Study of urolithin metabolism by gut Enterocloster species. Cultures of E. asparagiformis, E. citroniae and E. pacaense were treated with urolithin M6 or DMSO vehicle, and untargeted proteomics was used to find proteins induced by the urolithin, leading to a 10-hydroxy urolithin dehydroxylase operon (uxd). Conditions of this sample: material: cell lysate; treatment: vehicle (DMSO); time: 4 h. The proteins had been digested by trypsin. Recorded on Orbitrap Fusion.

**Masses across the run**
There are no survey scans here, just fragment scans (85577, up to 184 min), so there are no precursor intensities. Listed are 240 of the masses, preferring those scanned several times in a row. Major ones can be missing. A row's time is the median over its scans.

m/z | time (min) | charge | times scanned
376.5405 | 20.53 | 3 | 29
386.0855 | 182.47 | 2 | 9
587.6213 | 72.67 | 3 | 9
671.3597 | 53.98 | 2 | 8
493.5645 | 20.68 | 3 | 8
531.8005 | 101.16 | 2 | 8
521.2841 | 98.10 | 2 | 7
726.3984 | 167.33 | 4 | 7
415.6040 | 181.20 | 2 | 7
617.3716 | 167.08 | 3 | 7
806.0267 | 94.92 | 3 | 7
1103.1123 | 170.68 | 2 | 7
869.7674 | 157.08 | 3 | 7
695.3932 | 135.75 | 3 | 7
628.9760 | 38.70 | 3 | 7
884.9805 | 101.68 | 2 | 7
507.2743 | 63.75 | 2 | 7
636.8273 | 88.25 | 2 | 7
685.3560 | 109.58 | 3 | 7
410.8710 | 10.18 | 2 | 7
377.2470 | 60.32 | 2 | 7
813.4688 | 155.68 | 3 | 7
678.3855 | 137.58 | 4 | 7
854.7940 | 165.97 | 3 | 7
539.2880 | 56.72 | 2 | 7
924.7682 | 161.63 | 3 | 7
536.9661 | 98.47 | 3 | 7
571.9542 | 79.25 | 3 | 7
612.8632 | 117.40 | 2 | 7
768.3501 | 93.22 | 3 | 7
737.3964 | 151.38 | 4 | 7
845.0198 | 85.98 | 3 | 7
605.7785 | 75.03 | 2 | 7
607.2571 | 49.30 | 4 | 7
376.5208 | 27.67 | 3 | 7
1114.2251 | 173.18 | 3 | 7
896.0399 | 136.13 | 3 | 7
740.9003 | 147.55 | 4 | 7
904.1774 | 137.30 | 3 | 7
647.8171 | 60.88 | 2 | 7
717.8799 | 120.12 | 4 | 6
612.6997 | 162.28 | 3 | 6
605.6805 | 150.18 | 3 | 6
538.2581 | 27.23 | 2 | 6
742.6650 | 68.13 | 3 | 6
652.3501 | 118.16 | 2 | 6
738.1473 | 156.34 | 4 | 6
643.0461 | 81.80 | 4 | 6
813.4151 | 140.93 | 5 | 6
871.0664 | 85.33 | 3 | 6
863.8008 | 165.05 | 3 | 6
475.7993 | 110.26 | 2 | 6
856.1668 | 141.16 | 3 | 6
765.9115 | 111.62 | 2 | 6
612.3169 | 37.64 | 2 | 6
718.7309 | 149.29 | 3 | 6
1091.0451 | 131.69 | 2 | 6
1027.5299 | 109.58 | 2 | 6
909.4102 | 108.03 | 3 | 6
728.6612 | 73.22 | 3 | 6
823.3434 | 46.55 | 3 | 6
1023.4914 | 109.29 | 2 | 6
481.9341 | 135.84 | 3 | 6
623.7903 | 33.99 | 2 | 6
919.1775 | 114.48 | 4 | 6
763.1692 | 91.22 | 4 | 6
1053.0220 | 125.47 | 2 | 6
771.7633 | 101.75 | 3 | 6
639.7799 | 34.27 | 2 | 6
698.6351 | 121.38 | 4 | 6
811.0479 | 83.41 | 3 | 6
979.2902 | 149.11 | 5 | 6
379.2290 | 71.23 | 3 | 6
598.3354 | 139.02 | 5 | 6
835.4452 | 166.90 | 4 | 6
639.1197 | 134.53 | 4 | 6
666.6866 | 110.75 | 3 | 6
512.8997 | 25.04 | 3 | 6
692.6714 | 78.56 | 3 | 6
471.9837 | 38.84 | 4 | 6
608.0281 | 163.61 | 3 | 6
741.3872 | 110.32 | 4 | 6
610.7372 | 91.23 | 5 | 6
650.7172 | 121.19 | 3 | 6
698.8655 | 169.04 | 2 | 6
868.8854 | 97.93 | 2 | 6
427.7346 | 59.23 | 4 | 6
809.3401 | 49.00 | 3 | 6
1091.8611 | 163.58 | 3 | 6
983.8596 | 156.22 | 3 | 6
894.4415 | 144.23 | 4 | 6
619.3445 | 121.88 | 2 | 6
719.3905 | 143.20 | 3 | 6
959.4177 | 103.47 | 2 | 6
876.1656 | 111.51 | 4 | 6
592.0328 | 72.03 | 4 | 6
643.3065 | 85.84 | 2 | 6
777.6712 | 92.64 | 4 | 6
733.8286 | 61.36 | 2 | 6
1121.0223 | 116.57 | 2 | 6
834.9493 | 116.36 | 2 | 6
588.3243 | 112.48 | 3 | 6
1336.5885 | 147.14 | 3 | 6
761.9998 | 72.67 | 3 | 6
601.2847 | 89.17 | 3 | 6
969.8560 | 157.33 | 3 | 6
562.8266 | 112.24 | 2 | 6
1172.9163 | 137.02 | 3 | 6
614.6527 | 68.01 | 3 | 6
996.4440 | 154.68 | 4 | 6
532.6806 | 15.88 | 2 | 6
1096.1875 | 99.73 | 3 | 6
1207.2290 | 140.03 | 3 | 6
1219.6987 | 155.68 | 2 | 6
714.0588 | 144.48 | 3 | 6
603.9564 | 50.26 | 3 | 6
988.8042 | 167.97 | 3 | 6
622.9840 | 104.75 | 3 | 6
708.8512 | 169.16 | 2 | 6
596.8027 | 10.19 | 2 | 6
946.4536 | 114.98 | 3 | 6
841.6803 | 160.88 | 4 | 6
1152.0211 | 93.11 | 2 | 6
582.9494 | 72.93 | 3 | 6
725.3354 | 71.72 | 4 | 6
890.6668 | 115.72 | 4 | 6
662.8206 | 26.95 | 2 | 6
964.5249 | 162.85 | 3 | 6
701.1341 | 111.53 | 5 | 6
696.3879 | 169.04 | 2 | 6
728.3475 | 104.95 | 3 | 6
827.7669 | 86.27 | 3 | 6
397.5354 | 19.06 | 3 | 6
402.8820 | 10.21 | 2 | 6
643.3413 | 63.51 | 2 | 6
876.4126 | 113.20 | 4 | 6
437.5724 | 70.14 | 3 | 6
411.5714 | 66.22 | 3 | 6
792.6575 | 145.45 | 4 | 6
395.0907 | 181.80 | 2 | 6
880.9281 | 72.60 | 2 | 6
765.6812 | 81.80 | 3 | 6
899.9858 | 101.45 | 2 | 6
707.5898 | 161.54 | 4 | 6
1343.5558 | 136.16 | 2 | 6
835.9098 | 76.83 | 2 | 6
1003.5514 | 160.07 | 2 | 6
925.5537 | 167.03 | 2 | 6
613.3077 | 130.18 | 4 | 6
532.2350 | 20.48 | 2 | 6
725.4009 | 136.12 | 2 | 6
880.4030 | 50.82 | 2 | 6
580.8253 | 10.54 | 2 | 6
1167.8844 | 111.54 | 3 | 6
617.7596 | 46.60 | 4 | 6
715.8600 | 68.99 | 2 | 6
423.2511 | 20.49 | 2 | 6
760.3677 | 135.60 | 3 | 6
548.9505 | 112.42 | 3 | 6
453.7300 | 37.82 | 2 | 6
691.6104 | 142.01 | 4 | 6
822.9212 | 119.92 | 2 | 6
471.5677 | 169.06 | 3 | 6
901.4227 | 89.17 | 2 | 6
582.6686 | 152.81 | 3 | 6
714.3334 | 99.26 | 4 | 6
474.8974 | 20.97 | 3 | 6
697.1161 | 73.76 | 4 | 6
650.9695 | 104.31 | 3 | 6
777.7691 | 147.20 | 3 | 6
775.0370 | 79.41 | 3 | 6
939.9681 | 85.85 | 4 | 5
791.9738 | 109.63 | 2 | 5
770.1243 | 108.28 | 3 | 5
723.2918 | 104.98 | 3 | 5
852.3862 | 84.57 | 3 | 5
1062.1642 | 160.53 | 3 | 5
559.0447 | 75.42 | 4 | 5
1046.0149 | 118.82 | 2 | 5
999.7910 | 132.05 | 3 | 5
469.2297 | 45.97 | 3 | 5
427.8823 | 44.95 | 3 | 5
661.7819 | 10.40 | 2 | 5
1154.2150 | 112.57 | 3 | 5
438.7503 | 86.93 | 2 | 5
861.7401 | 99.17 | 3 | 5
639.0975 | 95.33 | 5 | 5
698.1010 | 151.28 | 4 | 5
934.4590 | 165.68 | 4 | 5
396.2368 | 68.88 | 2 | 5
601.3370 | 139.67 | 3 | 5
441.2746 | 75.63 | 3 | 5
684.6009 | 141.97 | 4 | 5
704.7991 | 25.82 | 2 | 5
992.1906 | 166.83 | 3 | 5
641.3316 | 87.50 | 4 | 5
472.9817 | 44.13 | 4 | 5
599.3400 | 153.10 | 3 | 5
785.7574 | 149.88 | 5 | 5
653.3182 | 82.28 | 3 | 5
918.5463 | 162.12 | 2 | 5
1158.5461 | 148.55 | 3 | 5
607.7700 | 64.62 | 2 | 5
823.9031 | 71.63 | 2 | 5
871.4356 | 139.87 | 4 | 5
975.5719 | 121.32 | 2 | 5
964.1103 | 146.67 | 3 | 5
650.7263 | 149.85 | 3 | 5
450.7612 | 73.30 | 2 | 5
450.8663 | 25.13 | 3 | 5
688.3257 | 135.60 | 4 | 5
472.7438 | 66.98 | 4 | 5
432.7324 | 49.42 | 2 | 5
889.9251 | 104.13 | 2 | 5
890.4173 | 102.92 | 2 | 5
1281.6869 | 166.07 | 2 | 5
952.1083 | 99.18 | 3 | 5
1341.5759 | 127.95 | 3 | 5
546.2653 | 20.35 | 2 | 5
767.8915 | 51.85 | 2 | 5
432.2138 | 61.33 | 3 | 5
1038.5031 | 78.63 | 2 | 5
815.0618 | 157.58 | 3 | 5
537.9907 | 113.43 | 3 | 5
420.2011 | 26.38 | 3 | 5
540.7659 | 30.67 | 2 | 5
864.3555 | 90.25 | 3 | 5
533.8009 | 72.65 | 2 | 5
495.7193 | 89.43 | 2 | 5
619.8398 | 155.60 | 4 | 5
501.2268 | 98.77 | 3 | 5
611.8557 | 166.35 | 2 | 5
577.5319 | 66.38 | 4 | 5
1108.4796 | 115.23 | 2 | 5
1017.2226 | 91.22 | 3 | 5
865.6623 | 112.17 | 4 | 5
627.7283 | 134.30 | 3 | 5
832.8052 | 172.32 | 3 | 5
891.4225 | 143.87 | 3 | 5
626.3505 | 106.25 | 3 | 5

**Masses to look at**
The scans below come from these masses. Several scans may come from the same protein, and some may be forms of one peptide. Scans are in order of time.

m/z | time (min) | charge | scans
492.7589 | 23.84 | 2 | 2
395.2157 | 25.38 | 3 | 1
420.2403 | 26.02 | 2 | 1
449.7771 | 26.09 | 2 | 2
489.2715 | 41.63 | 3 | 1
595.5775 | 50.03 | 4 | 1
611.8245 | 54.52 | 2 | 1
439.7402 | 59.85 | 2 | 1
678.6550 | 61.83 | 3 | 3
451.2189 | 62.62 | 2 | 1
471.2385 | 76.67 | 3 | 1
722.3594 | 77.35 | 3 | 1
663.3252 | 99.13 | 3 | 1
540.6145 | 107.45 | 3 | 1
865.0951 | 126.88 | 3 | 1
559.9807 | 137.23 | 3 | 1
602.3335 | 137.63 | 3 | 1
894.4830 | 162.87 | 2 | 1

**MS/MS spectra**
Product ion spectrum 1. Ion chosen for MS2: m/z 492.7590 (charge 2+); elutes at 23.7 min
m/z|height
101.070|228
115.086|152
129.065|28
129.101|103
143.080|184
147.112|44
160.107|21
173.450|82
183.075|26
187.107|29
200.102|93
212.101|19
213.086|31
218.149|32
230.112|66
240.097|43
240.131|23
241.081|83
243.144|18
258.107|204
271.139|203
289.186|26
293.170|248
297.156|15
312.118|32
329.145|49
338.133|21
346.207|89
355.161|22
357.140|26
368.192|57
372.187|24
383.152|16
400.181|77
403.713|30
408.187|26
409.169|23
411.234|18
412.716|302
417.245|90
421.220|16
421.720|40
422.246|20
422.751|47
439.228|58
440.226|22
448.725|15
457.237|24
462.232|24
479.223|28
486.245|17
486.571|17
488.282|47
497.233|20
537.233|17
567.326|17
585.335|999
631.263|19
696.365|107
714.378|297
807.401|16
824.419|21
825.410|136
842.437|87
Possible identities:
#1 AAQEPAAGAAK: high, 99%
Source protein: 1,4-alpha-glucan branching enzyme (glgB, C0DAZ8, [Clostridium] asparagiforme)
Fragment ions:
immonium Q	101.070
a2	115.086
int AG	129.065
y1-18	129.101
b2	143.080
y1	147.112
int AQ	200.102
y2	218.149
int QE-28	230.112
int QE-18	240.097
int PAA	240.131
a3	243.144
int QE	258.107
b3	271.139
y3	289.186
y7^2	293.170
int PAAG	297.156
int AQE	329.145
y4	346.207
int QEP	355.161
int PAAGA	368.192
a4	372.187
b4-17	383.152
b4	400.181
y9-18^2	412.716
y5	417.245
y9^2	421.720
int PAAGAA	439.228
y10-17^2	448.725
y10^2	457.237
b5-18	479.223
y6	488.282
b5	497.233
y7	585.335
y8-18	696.365
y8	714.378
y9-18	824.419
y9-17	825.410
y9	842.437

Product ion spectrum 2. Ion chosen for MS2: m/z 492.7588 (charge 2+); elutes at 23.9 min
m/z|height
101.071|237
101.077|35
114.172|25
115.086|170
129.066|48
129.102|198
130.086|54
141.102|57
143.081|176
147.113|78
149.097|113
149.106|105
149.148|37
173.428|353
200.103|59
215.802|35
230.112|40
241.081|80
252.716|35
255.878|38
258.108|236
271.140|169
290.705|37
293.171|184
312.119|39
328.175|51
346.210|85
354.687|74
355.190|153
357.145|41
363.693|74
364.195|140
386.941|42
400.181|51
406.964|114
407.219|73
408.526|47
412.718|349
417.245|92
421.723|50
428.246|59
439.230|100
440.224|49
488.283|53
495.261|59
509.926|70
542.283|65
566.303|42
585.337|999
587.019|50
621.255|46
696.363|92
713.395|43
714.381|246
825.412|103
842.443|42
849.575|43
The same precursor as scan 1 and at about the same time. The peaks in common include that scan's y4, y5, y6, y7, y7^2, y8, y9 and y9^2.
Possible identities:
#1 AAQEPAAGAAK: high, 99%
Source protein: 1,4-alpha-glucan branching enzyme (glgB, C0DAZ8, [Clostridium] asparagiforme)
Fragment ions:
immonium Q	101.071
a2	115.086
int AG	129.066
y1-18	129.102
y1-17	130.086
b2	143.081
y1	147.113
int AQ	200.103
int QE-28	230.112
int QE	258.108
b3	271.140
y7^2	293.171
y4	346.210
b4	400.181
y9-18^2	412.718
y5	417.245
y9^2	421.723
int PAAGAA	439.230
y6	488.283
y7	585.337
y8-18	696.363
y8	714.381
y9-17	825.412
y9	842.443

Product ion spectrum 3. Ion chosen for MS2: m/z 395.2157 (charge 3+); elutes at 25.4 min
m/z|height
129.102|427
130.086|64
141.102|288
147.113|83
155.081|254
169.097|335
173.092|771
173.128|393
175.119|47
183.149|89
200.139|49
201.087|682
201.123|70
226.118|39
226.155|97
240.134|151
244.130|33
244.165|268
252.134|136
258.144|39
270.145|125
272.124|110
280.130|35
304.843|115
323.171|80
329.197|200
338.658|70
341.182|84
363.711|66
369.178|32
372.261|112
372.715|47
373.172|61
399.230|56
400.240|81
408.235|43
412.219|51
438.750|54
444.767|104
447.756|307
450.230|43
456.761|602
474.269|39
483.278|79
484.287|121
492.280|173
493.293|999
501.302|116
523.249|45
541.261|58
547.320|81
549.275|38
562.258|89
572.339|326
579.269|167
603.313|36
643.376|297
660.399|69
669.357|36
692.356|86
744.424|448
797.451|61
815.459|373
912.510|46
Possible identities:
#1 AEAPATAAEKPK: high, 99%
Source protein: 1,4-alpha-glucan branching enzyme (glgB, C0DAZ8, [Clostridium] asparagiforme)
Fragment ions:
y1-18	129.102
y1-17	130.086
int AP-28	141.102
y1	147.113
int AP	169.097
a2	173.092
b2	201.087
y2-18	226.155
int APA	240.134
a3	244.130
y2	244.165
int PAT-18	252.134
int EK	258.144
int PAT	270.145
b3	272.124
y9^3	304.843
a4	341.182
y7-18^2	363.711
b4	369.178
y3	372.261
y7^2	372.715
int TAAE	373.172
y8-18^2	399.230
y8^2	408.235
int PATAA	412.219
y9-18^2	447.756
y9^2	456.761
y10-18^2	483.278
y10^2	492.280
y4	501.302
b6-18	523.249
b6	541.261
y5	572.339
y6	643.376
y7	744.424
y8-18	797.451
y8	815.459
y9	912.510

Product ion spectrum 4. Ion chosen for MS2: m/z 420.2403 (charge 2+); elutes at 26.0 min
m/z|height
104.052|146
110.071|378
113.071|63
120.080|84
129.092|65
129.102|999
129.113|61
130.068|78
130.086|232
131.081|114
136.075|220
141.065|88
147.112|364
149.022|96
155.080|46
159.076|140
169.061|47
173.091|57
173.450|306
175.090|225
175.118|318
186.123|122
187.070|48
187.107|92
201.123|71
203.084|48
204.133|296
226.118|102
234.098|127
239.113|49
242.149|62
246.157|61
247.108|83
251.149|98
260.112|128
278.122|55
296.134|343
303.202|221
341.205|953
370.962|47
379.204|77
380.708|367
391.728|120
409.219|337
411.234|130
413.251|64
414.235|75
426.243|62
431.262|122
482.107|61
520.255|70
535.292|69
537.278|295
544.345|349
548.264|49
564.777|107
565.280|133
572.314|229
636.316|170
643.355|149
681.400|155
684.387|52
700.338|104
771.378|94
Possible identities:
#1 GTHLQVGK: high, 99%
Source protein: Alcohol dehydrogenase, iron-dependent (CLOSTASPAR_01344, C0CWH8, [Clostridium] asparagiforme)
Fragment ions:
immonium H	110.071
y1-18	129.102
y1-17	130.086
a2	131.081
b2-18	141.065
y1	147.112
b2	159.076
y2-18	186.123
y2-17	187.107
y2	204.133
int TH	239.113
int LQ	242.149
int HL	251.149
b3-18	278.122
b3	296.134
y3	303.202
y6^2	341.205
y7^2	391.728
b4	409.219
prec-18^2	411.234
y4-18	413.251
y4-17	414.235
y4	431.262
b5-17	520.255
b5	537.278
y5	544.345
y6	681.400

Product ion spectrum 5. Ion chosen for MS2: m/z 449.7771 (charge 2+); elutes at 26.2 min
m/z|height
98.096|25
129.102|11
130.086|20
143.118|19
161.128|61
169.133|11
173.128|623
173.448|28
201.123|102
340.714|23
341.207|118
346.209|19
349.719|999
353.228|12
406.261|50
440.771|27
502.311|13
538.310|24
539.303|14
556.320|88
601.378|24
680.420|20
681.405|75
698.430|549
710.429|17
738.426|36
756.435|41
Possible identities: no confident match

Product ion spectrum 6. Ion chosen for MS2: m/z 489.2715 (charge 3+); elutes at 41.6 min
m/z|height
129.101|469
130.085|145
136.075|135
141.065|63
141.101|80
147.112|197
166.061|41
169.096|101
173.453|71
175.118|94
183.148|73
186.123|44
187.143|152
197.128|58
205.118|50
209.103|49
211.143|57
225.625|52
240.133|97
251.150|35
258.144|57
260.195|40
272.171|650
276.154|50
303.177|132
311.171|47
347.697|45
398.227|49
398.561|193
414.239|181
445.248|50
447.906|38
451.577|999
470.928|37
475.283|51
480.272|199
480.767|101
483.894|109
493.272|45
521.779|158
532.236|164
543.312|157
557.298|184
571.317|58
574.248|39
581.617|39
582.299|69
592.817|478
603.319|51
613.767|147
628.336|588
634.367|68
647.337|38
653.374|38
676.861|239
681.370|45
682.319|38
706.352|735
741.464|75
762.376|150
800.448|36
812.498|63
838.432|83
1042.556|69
Possible identities:
#1 LPAAAGGQEKPAVEK: high, 99%
Source protein: 1,4-alpha-glucan branching enzyme (glgB, C0DAZ8, [Clostridium] asparagiforme)
Fragment ions:
y1-18	129.101
y1-17	130.085
y1	147.112
a2	183.148
b2	211.143
int PAA	240.133
y2-18	258.144
y2	276.154
int PAAA	311.171
y14^3	451.577
y9^2	493.272
y10^2	521.779
y5	543.312
y11^2	557.298
y12^2	592.817
y13^2	628.336
y14^2	676.861
y7	800.448
y10	1042.556

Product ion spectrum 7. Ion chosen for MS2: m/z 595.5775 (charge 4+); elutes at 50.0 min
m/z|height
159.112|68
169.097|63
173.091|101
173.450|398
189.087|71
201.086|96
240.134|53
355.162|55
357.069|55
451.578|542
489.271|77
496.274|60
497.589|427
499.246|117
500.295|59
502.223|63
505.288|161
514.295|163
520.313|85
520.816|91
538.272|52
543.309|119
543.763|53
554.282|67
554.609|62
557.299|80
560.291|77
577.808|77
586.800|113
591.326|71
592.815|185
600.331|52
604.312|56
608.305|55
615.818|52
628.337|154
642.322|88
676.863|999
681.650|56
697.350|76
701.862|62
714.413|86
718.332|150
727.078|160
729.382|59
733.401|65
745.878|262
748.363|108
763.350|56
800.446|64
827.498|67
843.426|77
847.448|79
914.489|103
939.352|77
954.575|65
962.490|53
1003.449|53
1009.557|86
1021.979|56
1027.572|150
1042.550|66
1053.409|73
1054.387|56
Against scan 6, the neutral mass is about 913.49 Da heavier. Recurring here: that scan's y5, y7, y10, y11^2, y12^2, y13^2, y14^2 and y14^3.
Possible identities:
#1 AETAKVEGKLPAAAGGQEKPAVEK: fairly high, 90%
Source protein: 1,4-alpha-glucan branching enzyme (glgB, C0DAZ8, [Clostridium] asparagiforme)
Fragment ions:
int PA	169.097
a2	173.091
b2	201.086
int PAA	240.134
b4-18	355.162
y14^3	451.578
y15^3	489.271
b10-18^2	505.288
b10^2	514.295
y5	543.309
y11^2	557.299
prec-17^4	591.326
y12^2	592.815
b6	600.331
y13^2	628.337
y14^2	676.863
y22^3	727.078
b7	729.382
y15^2	733.401
y7	800.446
b9	914.489
b10-18	1009.557
b10	1027.572
y10	1042.550

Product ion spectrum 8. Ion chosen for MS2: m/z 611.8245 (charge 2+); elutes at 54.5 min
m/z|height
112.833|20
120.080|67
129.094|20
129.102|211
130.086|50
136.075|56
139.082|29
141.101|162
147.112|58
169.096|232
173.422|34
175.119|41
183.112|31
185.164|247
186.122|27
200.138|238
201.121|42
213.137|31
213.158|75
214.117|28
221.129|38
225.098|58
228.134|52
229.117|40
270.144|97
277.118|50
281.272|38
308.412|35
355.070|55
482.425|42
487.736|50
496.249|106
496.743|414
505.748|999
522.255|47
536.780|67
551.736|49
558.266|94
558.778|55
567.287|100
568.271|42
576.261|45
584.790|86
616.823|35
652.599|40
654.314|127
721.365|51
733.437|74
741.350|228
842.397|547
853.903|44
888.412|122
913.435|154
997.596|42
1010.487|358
Possible identities:
#1 LVPATSSAGYTR: high, 99%
Source protein: Bacterial capsule synthesis protein (CLOSTASPAR_02341, C0CZB4, [Clostridium] asparagiforme)
Fragment ions:
immonium Y	136.075
int PA-28	141.101
int PA	169.096
y1	175.119
a2	185.164
b2	213.158
int PAT	270.144
y4	496.249
y10-18^2	496.743
y10^2	505.748
y5	567.287
y6	654.314
y7	741.350
y8	842.397
y9	913.435
y10	1010.487

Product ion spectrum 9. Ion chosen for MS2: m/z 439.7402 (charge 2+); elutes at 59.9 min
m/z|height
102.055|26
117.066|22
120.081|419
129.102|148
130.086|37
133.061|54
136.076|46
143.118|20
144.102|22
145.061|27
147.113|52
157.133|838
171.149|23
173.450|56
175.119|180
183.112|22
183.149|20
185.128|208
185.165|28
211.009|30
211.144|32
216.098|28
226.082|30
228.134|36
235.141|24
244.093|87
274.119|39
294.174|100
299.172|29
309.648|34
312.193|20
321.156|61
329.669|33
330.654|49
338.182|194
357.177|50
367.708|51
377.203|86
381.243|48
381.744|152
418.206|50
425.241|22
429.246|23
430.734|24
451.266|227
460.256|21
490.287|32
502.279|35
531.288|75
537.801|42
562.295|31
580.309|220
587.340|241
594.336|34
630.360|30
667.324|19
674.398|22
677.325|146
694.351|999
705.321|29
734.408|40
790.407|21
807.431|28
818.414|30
Possible identities:
#1 ALNEIYR: high, 99%
Source protein: 1,4-alpha-glucan branching enzyme (glgB, C0DAZ8, [Clostridium] asparagiforme)
Fragment ions:
immonium E	102.055
immonium Y	136.076
a2	157.133
y1	175.119
b2	185.128
int NE-28	216.098
int NE-18	226.082
int LN	228.134
int NE	244.093
b3	299.172
y2-17	321.156
y2	338.182
int LNE	357.177
prec-18^2	430.734
y3	451.266
y4-18	562.295
y4	580.309
y5-17	677.325
y5	694.351
y6-17	790.407
y6	807.431

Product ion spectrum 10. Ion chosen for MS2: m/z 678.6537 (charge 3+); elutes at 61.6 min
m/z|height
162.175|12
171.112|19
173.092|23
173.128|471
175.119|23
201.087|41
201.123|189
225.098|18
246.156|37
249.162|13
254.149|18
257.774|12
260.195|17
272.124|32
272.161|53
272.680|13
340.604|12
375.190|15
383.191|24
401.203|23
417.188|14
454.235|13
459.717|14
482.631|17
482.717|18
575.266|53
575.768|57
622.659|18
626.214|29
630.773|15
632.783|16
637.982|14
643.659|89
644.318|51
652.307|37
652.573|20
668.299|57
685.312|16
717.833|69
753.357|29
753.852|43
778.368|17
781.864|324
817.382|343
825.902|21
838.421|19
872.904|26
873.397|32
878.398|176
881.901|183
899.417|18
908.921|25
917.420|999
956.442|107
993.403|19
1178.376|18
Possible identities:
#1 TVAEAGAVADRDPENYEAR: high, 99%
Source protein: Alcohol dehydrogenase, iron-dependent (CLOSTASPAR_01344, C0CWH8, [Clostridium] asparagiforme)
Fragment ions:
int VA	171.112
int AE-28	173.092
a2	173.128
y1	175.119
int AE	201.087
b2	201.123
y2	246.156
b3-18	254.149
int AEA	272.124
b3	272.161
b4-18	383.191
b4	401.203
y9^2	575.266
y9^2 iso1	575.768
y10^2	632.783
y5	652.307
y11^2	668.299
y12^2	717.833
y13^2	753.357
y13^2 iso1	753.852
y14^2	781.864
y15^2	817.382
y16-18^2	872.904
y16-17^2	873.397
y7	878.398
y16^2	881.901
y17^2	917.420

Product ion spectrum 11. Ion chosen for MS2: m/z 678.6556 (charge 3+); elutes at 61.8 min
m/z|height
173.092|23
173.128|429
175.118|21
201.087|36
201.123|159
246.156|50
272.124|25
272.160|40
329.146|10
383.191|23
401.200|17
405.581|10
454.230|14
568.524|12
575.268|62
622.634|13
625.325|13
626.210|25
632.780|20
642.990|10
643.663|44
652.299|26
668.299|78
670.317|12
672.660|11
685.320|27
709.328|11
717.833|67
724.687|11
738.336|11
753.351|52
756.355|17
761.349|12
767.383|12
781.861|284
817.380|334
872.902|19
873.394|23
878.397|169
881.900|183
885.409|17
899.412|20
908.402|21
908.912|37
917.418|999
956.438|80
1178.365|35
Same precursor as scan 10 and at about the same time. The peaks in common include that scan's y10^2, y11^2, y12^2, y13^2, y14^2, y15^2, y16^2 and y17^2.
Possible identities:
#1 TVAEAGAVADRDPENYEAR: high, 99%
Source protein: Alcohol dehydrogenase, iron-dependent (CLOSTASPAR_01344, C0CWH8, [Clostridium] asparagiforme)
Fragment ions:
int AE-28	173.092
a2	173.128
y1	175.118
int AE	201.087
b2	201.123
y2	246.156
int AEA	272.124
b3	272.160
int AEAG	329.146
b4-18	383.191
b4	401.200
b5-18	454.230
y9^2	575.268
y10^2	632.780
y5	652.299
y11^2	668.299
y12^2	717.833
y13^2	753.351
y14^2	781.861
y15^2	817.380
y16-18^2	872.902
y16-17^2	873.394
y7	878.397
y16^2	881.900
y17-17^2	908.912
y17^2	917.418

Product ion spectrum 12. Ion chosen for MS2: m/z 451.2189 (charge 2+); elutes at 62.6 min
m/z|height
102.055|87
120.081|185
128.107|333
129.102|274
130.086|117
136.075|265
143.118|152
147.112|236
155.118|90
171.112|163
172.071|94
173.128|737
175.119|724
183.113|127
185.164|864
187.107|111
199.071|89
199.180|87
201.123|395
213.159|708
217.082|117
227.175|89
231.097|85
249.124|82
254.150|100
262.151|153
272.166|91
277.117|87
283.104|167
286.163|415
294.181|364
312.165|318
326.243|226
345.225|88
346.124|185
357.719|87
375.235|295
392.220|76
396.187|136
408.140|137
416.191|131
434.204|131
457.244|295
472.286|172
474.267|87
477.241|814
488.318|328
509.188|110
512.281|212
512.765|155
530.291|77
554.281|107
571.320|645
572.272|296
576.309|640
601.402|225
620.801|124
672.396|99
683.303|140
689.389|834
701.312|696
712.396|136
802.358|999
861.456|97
Possible identities:
#1 VTEDYFK: high, 99%
Source protein: Alcohol dehydrogenase, iron-dependent (CLOSTASPAR_01344, C0CWH8, [Clostridium] asparagiforme)
Fragment ions:
immonium E	102.055
immonium F	120.081
y1-18	129.102
y1-17	130.086
immonium Y	136.075
y1	147.112
a2	173.128
b2-18	183.113
b2	201.123
y2	294.181
int TED	346.124
int EDY	408.140
y3	457.244
int TEDY	509.188
y4	572.272
y5-18	683.303
y5	701.312
y6	802.358
Further peaks fit a co-eluting peptide: VLLVGGSTR [z=2] - y1 175.119, b2 213.159, b3 326.243, y5 477.241, y6 576.309, y7 689.389

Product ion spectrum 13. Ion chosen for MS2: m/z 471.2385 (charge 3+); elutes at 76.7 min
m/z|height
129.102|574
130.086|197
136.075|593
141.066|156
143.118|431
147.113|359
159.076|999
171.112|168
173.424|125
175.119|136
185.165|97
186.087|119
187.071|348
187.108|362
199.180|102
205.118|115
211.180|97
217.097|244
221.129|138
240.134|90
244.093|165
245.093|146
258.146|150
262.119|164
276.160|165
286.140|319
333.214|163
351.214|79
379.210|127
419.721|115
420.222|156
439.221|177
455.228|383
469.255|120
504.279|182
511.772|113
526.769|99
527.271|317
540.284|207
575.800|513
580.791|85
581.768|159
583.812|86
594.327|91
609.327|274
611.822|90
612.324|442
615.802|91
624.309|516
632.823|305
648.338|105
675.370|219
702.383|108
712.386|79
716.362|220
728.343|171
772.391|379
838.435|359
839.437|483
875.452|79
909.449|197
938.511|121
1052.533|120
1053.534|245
Possible identities:
#1 FNAGLHYGIYEK: high, 99%
Source protein: 1,4-alpha-glucan branching enzyme (glgB, C0DAZ8, [Clostridium] asparagiforme)
Fragment ions:
y1-18	129.102
y1-17	130.086
immonium Y	136.075
y1	147.113
b2-17	245.093
y2-18	258.146
b2	262.119
y2	276.160
int AGLH	379.210
y3	439.221
y7^2	455.228
y8^2	511.772
y9^2	540.284
y10^2	575.800
y5	609.327
y11-17^2	624.309
y11^2	632.823
y6	772.391
y7	909.449

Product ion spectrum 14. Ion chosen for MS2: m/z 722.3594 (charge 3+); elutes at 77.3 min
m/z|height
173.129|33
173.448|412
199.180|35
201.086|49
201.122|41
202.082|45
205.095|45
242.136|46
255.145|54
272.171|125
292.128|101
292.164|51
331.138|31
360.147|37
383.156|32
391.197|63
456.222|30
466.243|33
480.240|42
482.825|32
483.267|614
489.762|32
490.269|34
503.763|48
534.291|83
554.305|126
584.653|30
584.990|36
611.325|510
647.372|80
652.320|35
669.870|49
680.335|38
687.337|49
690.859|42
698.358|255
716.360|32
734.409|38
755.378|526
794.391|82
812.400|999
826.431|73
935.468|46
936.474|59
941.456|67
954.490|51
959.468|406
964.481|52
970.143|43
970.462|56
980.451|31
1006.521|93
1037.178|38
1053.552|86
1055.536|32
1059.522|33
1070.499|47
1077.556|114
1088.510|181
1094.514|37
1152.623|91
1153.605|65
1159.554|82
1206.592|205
Possible identities:
#1 YKEILSSNAAEFGGSGAPNPR: high, 99%
Source protein: 1,4-alpha-glucan branching enzyme (glgB, C0DAZ8, [Clostridium] asparagiforme)
Fragment ions:
int LS-28	173.129
int AE	201.086
int LS	201.122
int SN	202.082
int FG	205.095
y4^2	242.136
y2-17	255.145
y2	272.171
b2	292.164
y4-17	466.243
y10^2	480.240
y4	483.267
b9^2	503.763
b4	534.291
y5	554.305
y6	611.325
b5	647.372
y7	698.358
prec-18^3	716.360
b6	734.409
y8	755.378
y9-18	794.391
y9	812.400
y10-18	941.456
y10	959.468
b9	1006.521
y11-18	1070.499
b10	1077.556
y11	1088.510
y12	1159.554
b11	1206.592

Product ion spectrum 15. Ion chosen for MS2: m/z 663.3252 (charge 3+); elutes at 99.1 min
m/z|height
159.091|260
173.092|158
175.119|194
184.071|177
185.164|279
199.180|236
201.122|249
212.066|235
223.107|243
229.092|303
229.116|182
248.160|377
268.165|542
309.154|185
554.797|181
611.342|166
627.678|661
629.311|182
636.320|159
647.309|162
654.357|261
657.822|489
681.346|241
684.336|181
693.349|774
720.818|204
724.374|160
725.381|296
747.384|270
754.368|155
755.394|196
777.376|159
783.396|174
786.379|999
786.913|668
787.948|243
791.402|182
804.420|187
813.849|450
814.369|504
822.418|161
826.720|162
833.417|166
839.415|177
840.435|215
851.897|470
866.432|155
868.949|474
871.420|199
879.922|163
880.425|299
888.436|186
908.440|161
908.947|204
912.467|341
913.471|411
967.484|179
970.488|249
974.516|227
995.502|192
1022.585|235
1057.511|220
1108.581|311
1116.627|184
Possible identities:
#1 ATLMWAGSLSHNDLTSAGR: high, 99%
Source protein: Alcohol dehydrogenase, iron-dependent (CLOSTASPAR_01344, C0CWH8, [Clostridium] asparagiforme)
Fragment ions:
immonium W	159.091
b2	173.092
y1	175.119
b3-18	268.165
y12^2	629.311
y13^2	657.822
y14-18^2	684.336
y14^2	693.349
y15-18^2	777.376
y15^2	786.379
y8	833.417
y16^2	851.897
y17^2	908.440
y17^2 iso1	908.947
b9-18	913.471
y9	970.488
y10	1057.511

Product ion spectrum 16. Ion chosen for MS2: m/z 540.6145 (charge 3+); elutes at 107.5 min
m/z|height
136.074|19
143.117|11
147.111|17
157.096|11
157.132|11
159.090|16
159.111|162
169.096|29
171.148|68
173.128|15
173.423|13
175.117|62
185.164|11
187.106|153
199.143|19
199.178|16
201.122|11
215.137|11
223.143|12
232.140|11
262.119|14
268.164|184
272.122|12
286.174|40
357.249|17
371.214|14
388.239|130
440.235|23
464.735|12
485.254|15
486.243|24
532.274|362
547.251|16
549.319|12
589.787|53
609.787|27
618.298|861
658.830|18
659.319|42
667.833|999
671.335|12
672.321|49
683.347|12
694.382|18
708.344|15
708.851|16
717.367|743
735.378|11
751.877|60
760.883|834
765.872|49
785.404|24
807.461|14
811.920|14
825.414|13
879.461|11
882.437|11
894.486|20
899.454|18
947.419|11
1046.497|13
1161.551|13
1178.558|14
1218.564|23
Possible identities:
#1 VSVVGDFNLWDGRR: high, 99%
Source protein: 1,4-alpha-glucan branching enzyme (glgB, C0DAZ8, [Clostridium] asparagiforme)
Fragment ions:
int VG	157.096
immonium W	159.090
a2	159.111
b2-18	169.096
int VV-28	171.148
y1	175.117
b2	187.106
int VV	199.143
int FN	262.119
b3-18	268.164
int VGD	272.122
b3	286.174
y3-17	371.214
y3	388.239
y4-18	485.254
y4-17	486.243
y8^2	532.274
y9^2	589.787
y10-17^2	609.787
y10^2	618.298
y11-18^2	658.830
y11-17^2	659.319
y11^2	667.833
y5-18	671.335
y5-17	672.321
y12-17^2	708.851
y12^2	717.367
y13-18^2	751.877
y13^2	760.883
y6-17	785.404
y7-17	899.454
y9-17	1161.551
y9	1178.558
y10-17	1218.564

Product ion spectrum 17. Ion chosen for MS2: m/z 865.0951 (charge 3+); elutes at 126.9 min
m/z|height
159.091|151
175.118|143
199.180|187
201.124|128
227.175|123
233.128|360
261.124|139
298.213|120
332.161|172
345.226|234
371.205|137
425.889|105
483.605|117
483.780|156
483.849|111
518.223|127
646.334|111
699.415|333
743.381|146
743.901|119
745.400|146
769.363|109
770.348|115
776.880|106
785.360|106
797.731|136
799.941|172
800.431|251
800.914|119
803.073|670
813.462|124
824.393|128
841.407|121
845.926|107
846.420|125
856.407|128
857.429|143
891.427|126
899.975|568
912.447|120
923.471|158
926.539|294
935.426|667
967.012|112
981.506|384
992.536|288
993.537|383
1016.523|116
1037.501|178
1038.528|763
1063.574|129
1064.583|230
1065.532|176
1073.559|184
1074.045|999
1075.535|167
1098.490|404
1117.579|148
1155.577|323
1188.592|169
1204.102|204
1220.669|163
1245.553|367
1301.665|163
Possible identities:
#1 ADPYANYAELRPDTASIVWDIGR: high, 99%
Source protein: 1,4-alpha-glucan branching enzyme (glgB, C0DAZ8, [Clostridium] asparagiforme)
Fragment ions:
immonium W	159.091
y1	175.118
int PYA	332.161
y3	345.226
b5	518.223
y5	646.334
y6	745.400
y14^2	799.941
y21^3	803.073
y16^2	899.975
y17^2	981.506
y18^2	1038.528
y19-17^2	1065.532
y19^2	1074.045
y20^2	1155.577
y21^2	1204.102

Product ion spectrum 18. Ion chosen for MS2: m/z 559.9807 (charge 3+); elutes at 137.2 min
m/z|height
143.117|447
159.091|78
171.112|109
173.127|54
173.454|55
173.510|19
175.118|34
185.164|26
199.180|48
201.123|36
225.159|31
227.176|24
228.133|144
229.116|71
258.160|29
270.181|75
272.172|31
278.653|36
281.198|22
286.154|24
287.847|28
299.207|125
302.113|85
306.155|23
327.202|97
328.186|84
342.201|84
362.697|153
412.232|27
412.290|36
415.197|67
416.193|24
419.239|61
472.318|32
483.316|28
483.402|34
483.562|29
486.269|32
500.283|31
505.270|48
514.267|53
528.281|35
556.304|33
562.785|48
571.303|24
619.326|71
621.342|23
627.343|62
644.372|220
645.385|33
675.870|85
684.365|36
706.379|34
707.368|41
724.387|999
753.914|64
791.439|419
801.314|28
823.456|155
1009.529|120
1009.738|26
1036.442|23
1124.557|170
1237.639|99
Possible identities:
#1 GIGVILDWVPAHFPR selected as M+1: high, 99%
Source protein: 1,4-alpha-glucan branching enzyme (glgB, C0DAZ8, [Clostridium] asparagiforme)
Fragment ions:
a2	143.117
immonium W	159.091
b2	171.112
y1	175.118
int IL-28	199.180
int LD-28	201.123
int IL	227.176
b3	228.133
int LD	229.116
int WV-28	258.160
int IGV	270.181
y2	272.172
y4^2	278.653
int WV	286.154
a4	299.207
int DW	302.113
int PAH	306.155
b4	327.202
int ILD	342.201
y6^2	362.697
y7^2	412.232
int LDW	415.197
y3	419.239
y8^2	505.270
int LDWV	514.267
int ILDW	528.281
y4	556.304
y9^2	562.785
y10^2	619.326
y5	627.343
y11^2	675.870
y6-17	707.368
y6	724.387
y13^2	753.914
y7	823.456
y8	1009.529
y9	1124.557
y10	1237.639

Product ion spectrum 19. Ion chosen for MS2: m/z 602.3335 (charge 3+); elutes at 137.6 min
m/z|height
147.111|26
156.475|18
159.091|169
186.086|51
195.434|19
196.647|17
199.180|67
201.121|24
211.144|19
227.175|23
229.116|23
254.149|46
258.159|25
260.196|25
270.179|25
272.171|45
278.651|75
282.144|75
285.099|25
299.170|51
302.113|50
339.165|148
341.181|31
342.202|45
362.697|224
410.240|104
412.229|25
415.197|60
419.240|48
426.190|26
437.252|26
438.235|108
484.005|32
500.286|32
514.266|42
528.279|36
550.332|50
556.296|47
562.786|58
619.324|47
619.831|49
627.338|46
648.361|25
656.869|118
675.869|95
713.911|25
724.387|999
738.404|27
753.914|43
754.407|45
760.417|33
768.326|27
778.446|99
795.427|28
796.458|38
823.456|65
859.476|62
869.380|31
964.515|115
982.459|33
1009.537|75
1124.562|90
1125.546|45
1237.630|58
Possible identities:
#1 QGIGVILDWVPAHFPR: high, 99%
Source protein: 1,4-alpha-glucan branching enzyme (glgB, C0DAZ8, [Clostridium] asparagiforme)
Fragment ions:
immonium W	159.091
b2	186.086
int IL-28	199.180
int LD-28	201.121
int IL	227.175
int LD	229.116
int IGV	270.179
y2	272.171
y4^2	278.651
b3-17	282.144
b3	299.170
int DW	302.113
b4-17	339.165
int ILD	342.202
y6^2	362.697
y7^2	412.229
int LDW	415.197
y3	419.240
b5-18	437.252
b5-17	438.235
int LDWV	514.266
int ILDW	528.279
b6-18	550.332
y4	556.296
y9^2	562.786
y10^2	619.324
y10^2 iso1	619.831
y5	627.338
y11^2	675.869
y6	724.387
y13^2	753.914
b8-18	778.446
b8	796.458
y7	823.456
b9-18	964.515
y8	1009.537
y9	1124.562
y10	1237.630

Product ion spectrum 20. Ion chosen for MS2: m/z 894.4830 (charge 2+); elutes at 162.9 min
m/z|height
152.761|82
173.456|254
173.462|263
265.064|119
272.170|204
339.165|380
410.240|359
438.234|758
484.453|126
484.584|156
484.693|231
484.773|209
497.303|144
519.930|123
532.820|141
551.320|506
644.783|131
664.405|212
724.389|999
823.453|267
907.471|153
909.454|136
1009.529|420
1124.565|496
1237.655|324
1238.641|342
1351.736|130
Relative to scan 19, this peptide measures about 17.03 Da lighter. The peaks in common include that scan's y2, y6, y7, y8, y9 and y10.
Possible identities:
#1 [Gln->pyro-Glu]-QGIGVILDWVPAHFPR: high, 99%
Source protein: 1,4-alpha-glucan branching enzyme (glgB, C0DAZ8, [Clostridium] asparagiforme)
Fragment ions:
y2	272.170
b4	339.165
a5	410.240
b5	438.234
b6	551.320
b7	664.405
y6	724.389
y7	823.453
y8	1009.529
y9	1124.565
y10	1237.655
b13-18	1351.736

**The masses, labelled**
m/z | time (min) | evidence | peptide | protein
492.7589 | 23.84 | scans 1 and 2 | AAQEPAAGAAK | glgB
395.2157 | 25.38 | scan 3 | AEAPATAAEKPK | glgB
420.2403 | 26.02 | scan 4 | GTHLQVGK | Alcohol dehydrogenase, iron-dependent (C0CWH8)
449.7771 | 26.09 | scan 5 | no label | -
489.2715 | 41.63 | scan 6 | LPAAAGGQEKPAVEK | glgB
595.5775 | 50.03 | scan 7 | AETAKVEGKLPAAAGGQEKPAVEK | glgB
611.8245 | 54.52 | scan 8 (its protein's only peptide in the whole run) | LVPATSSAGYTR | Bacterial capsule synthesis protein (C0CZB4) (rests on one peptide)
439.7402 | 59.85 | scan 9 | ALNEIYR | glgB
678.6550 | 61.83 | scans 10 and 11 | TVAEAGAVADRDPENYEAR | Alcohol dehydrogenase, iron-dependent (C0CWH8)
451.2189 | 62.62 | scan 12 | VTEDYFK | Alcohol dehydrogenase, iron-dependent (C0CWH8)
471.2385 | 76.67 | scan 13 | FNAGLHYGIYEK | glgB
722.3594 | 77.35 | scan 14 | YKEILSSNAAEFGGSGAPNPR | glgB
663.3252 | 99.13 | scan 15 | ATLMWAGSLSHNDLTSAGR | Alcohol dehydrogenase, iron-dependent (C0CWH8)
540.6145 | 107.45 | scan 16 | VSVVGDFNLWDGRR | glgB
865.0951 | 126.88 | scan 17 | ADPYANYAELRPDTASIVWDIGR | glgB
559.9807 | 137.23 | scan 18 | GIGVILDWVPAHFPR selected as M+1 | glgB
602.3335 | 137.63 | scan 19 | QGIGVILDWVPAHFPR | glgB
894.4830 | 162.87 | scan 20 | [Gln->pyro-Glu]-QGIGVILDWVPAHFPR | glgB

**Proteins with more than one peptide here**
- Scans 1, 2, 3, 6, 7, 9, 13, 14, 16, 17, 18, 19 and 20: 11 peptides of 1,4-alpha-glucan branching enzyme (glgB, C0DAZ8, [Clostridium] asparagiforme). These scans cover residues 116-127, 153-166, 206-228, 345-360, 621-627, 692-712, 812-834 and 851-874 of its 899 residues.
- Scans 4, 10, 11, 12 and 15: 4 peptides of Alcohol dehydrogenase, iron-dependent (CLOSTASPAR_01344, C0CWH8, [Clostridium] asparagiforme). These scans cover residues 17-24, 226-263 and 335-341 of its 395 residues.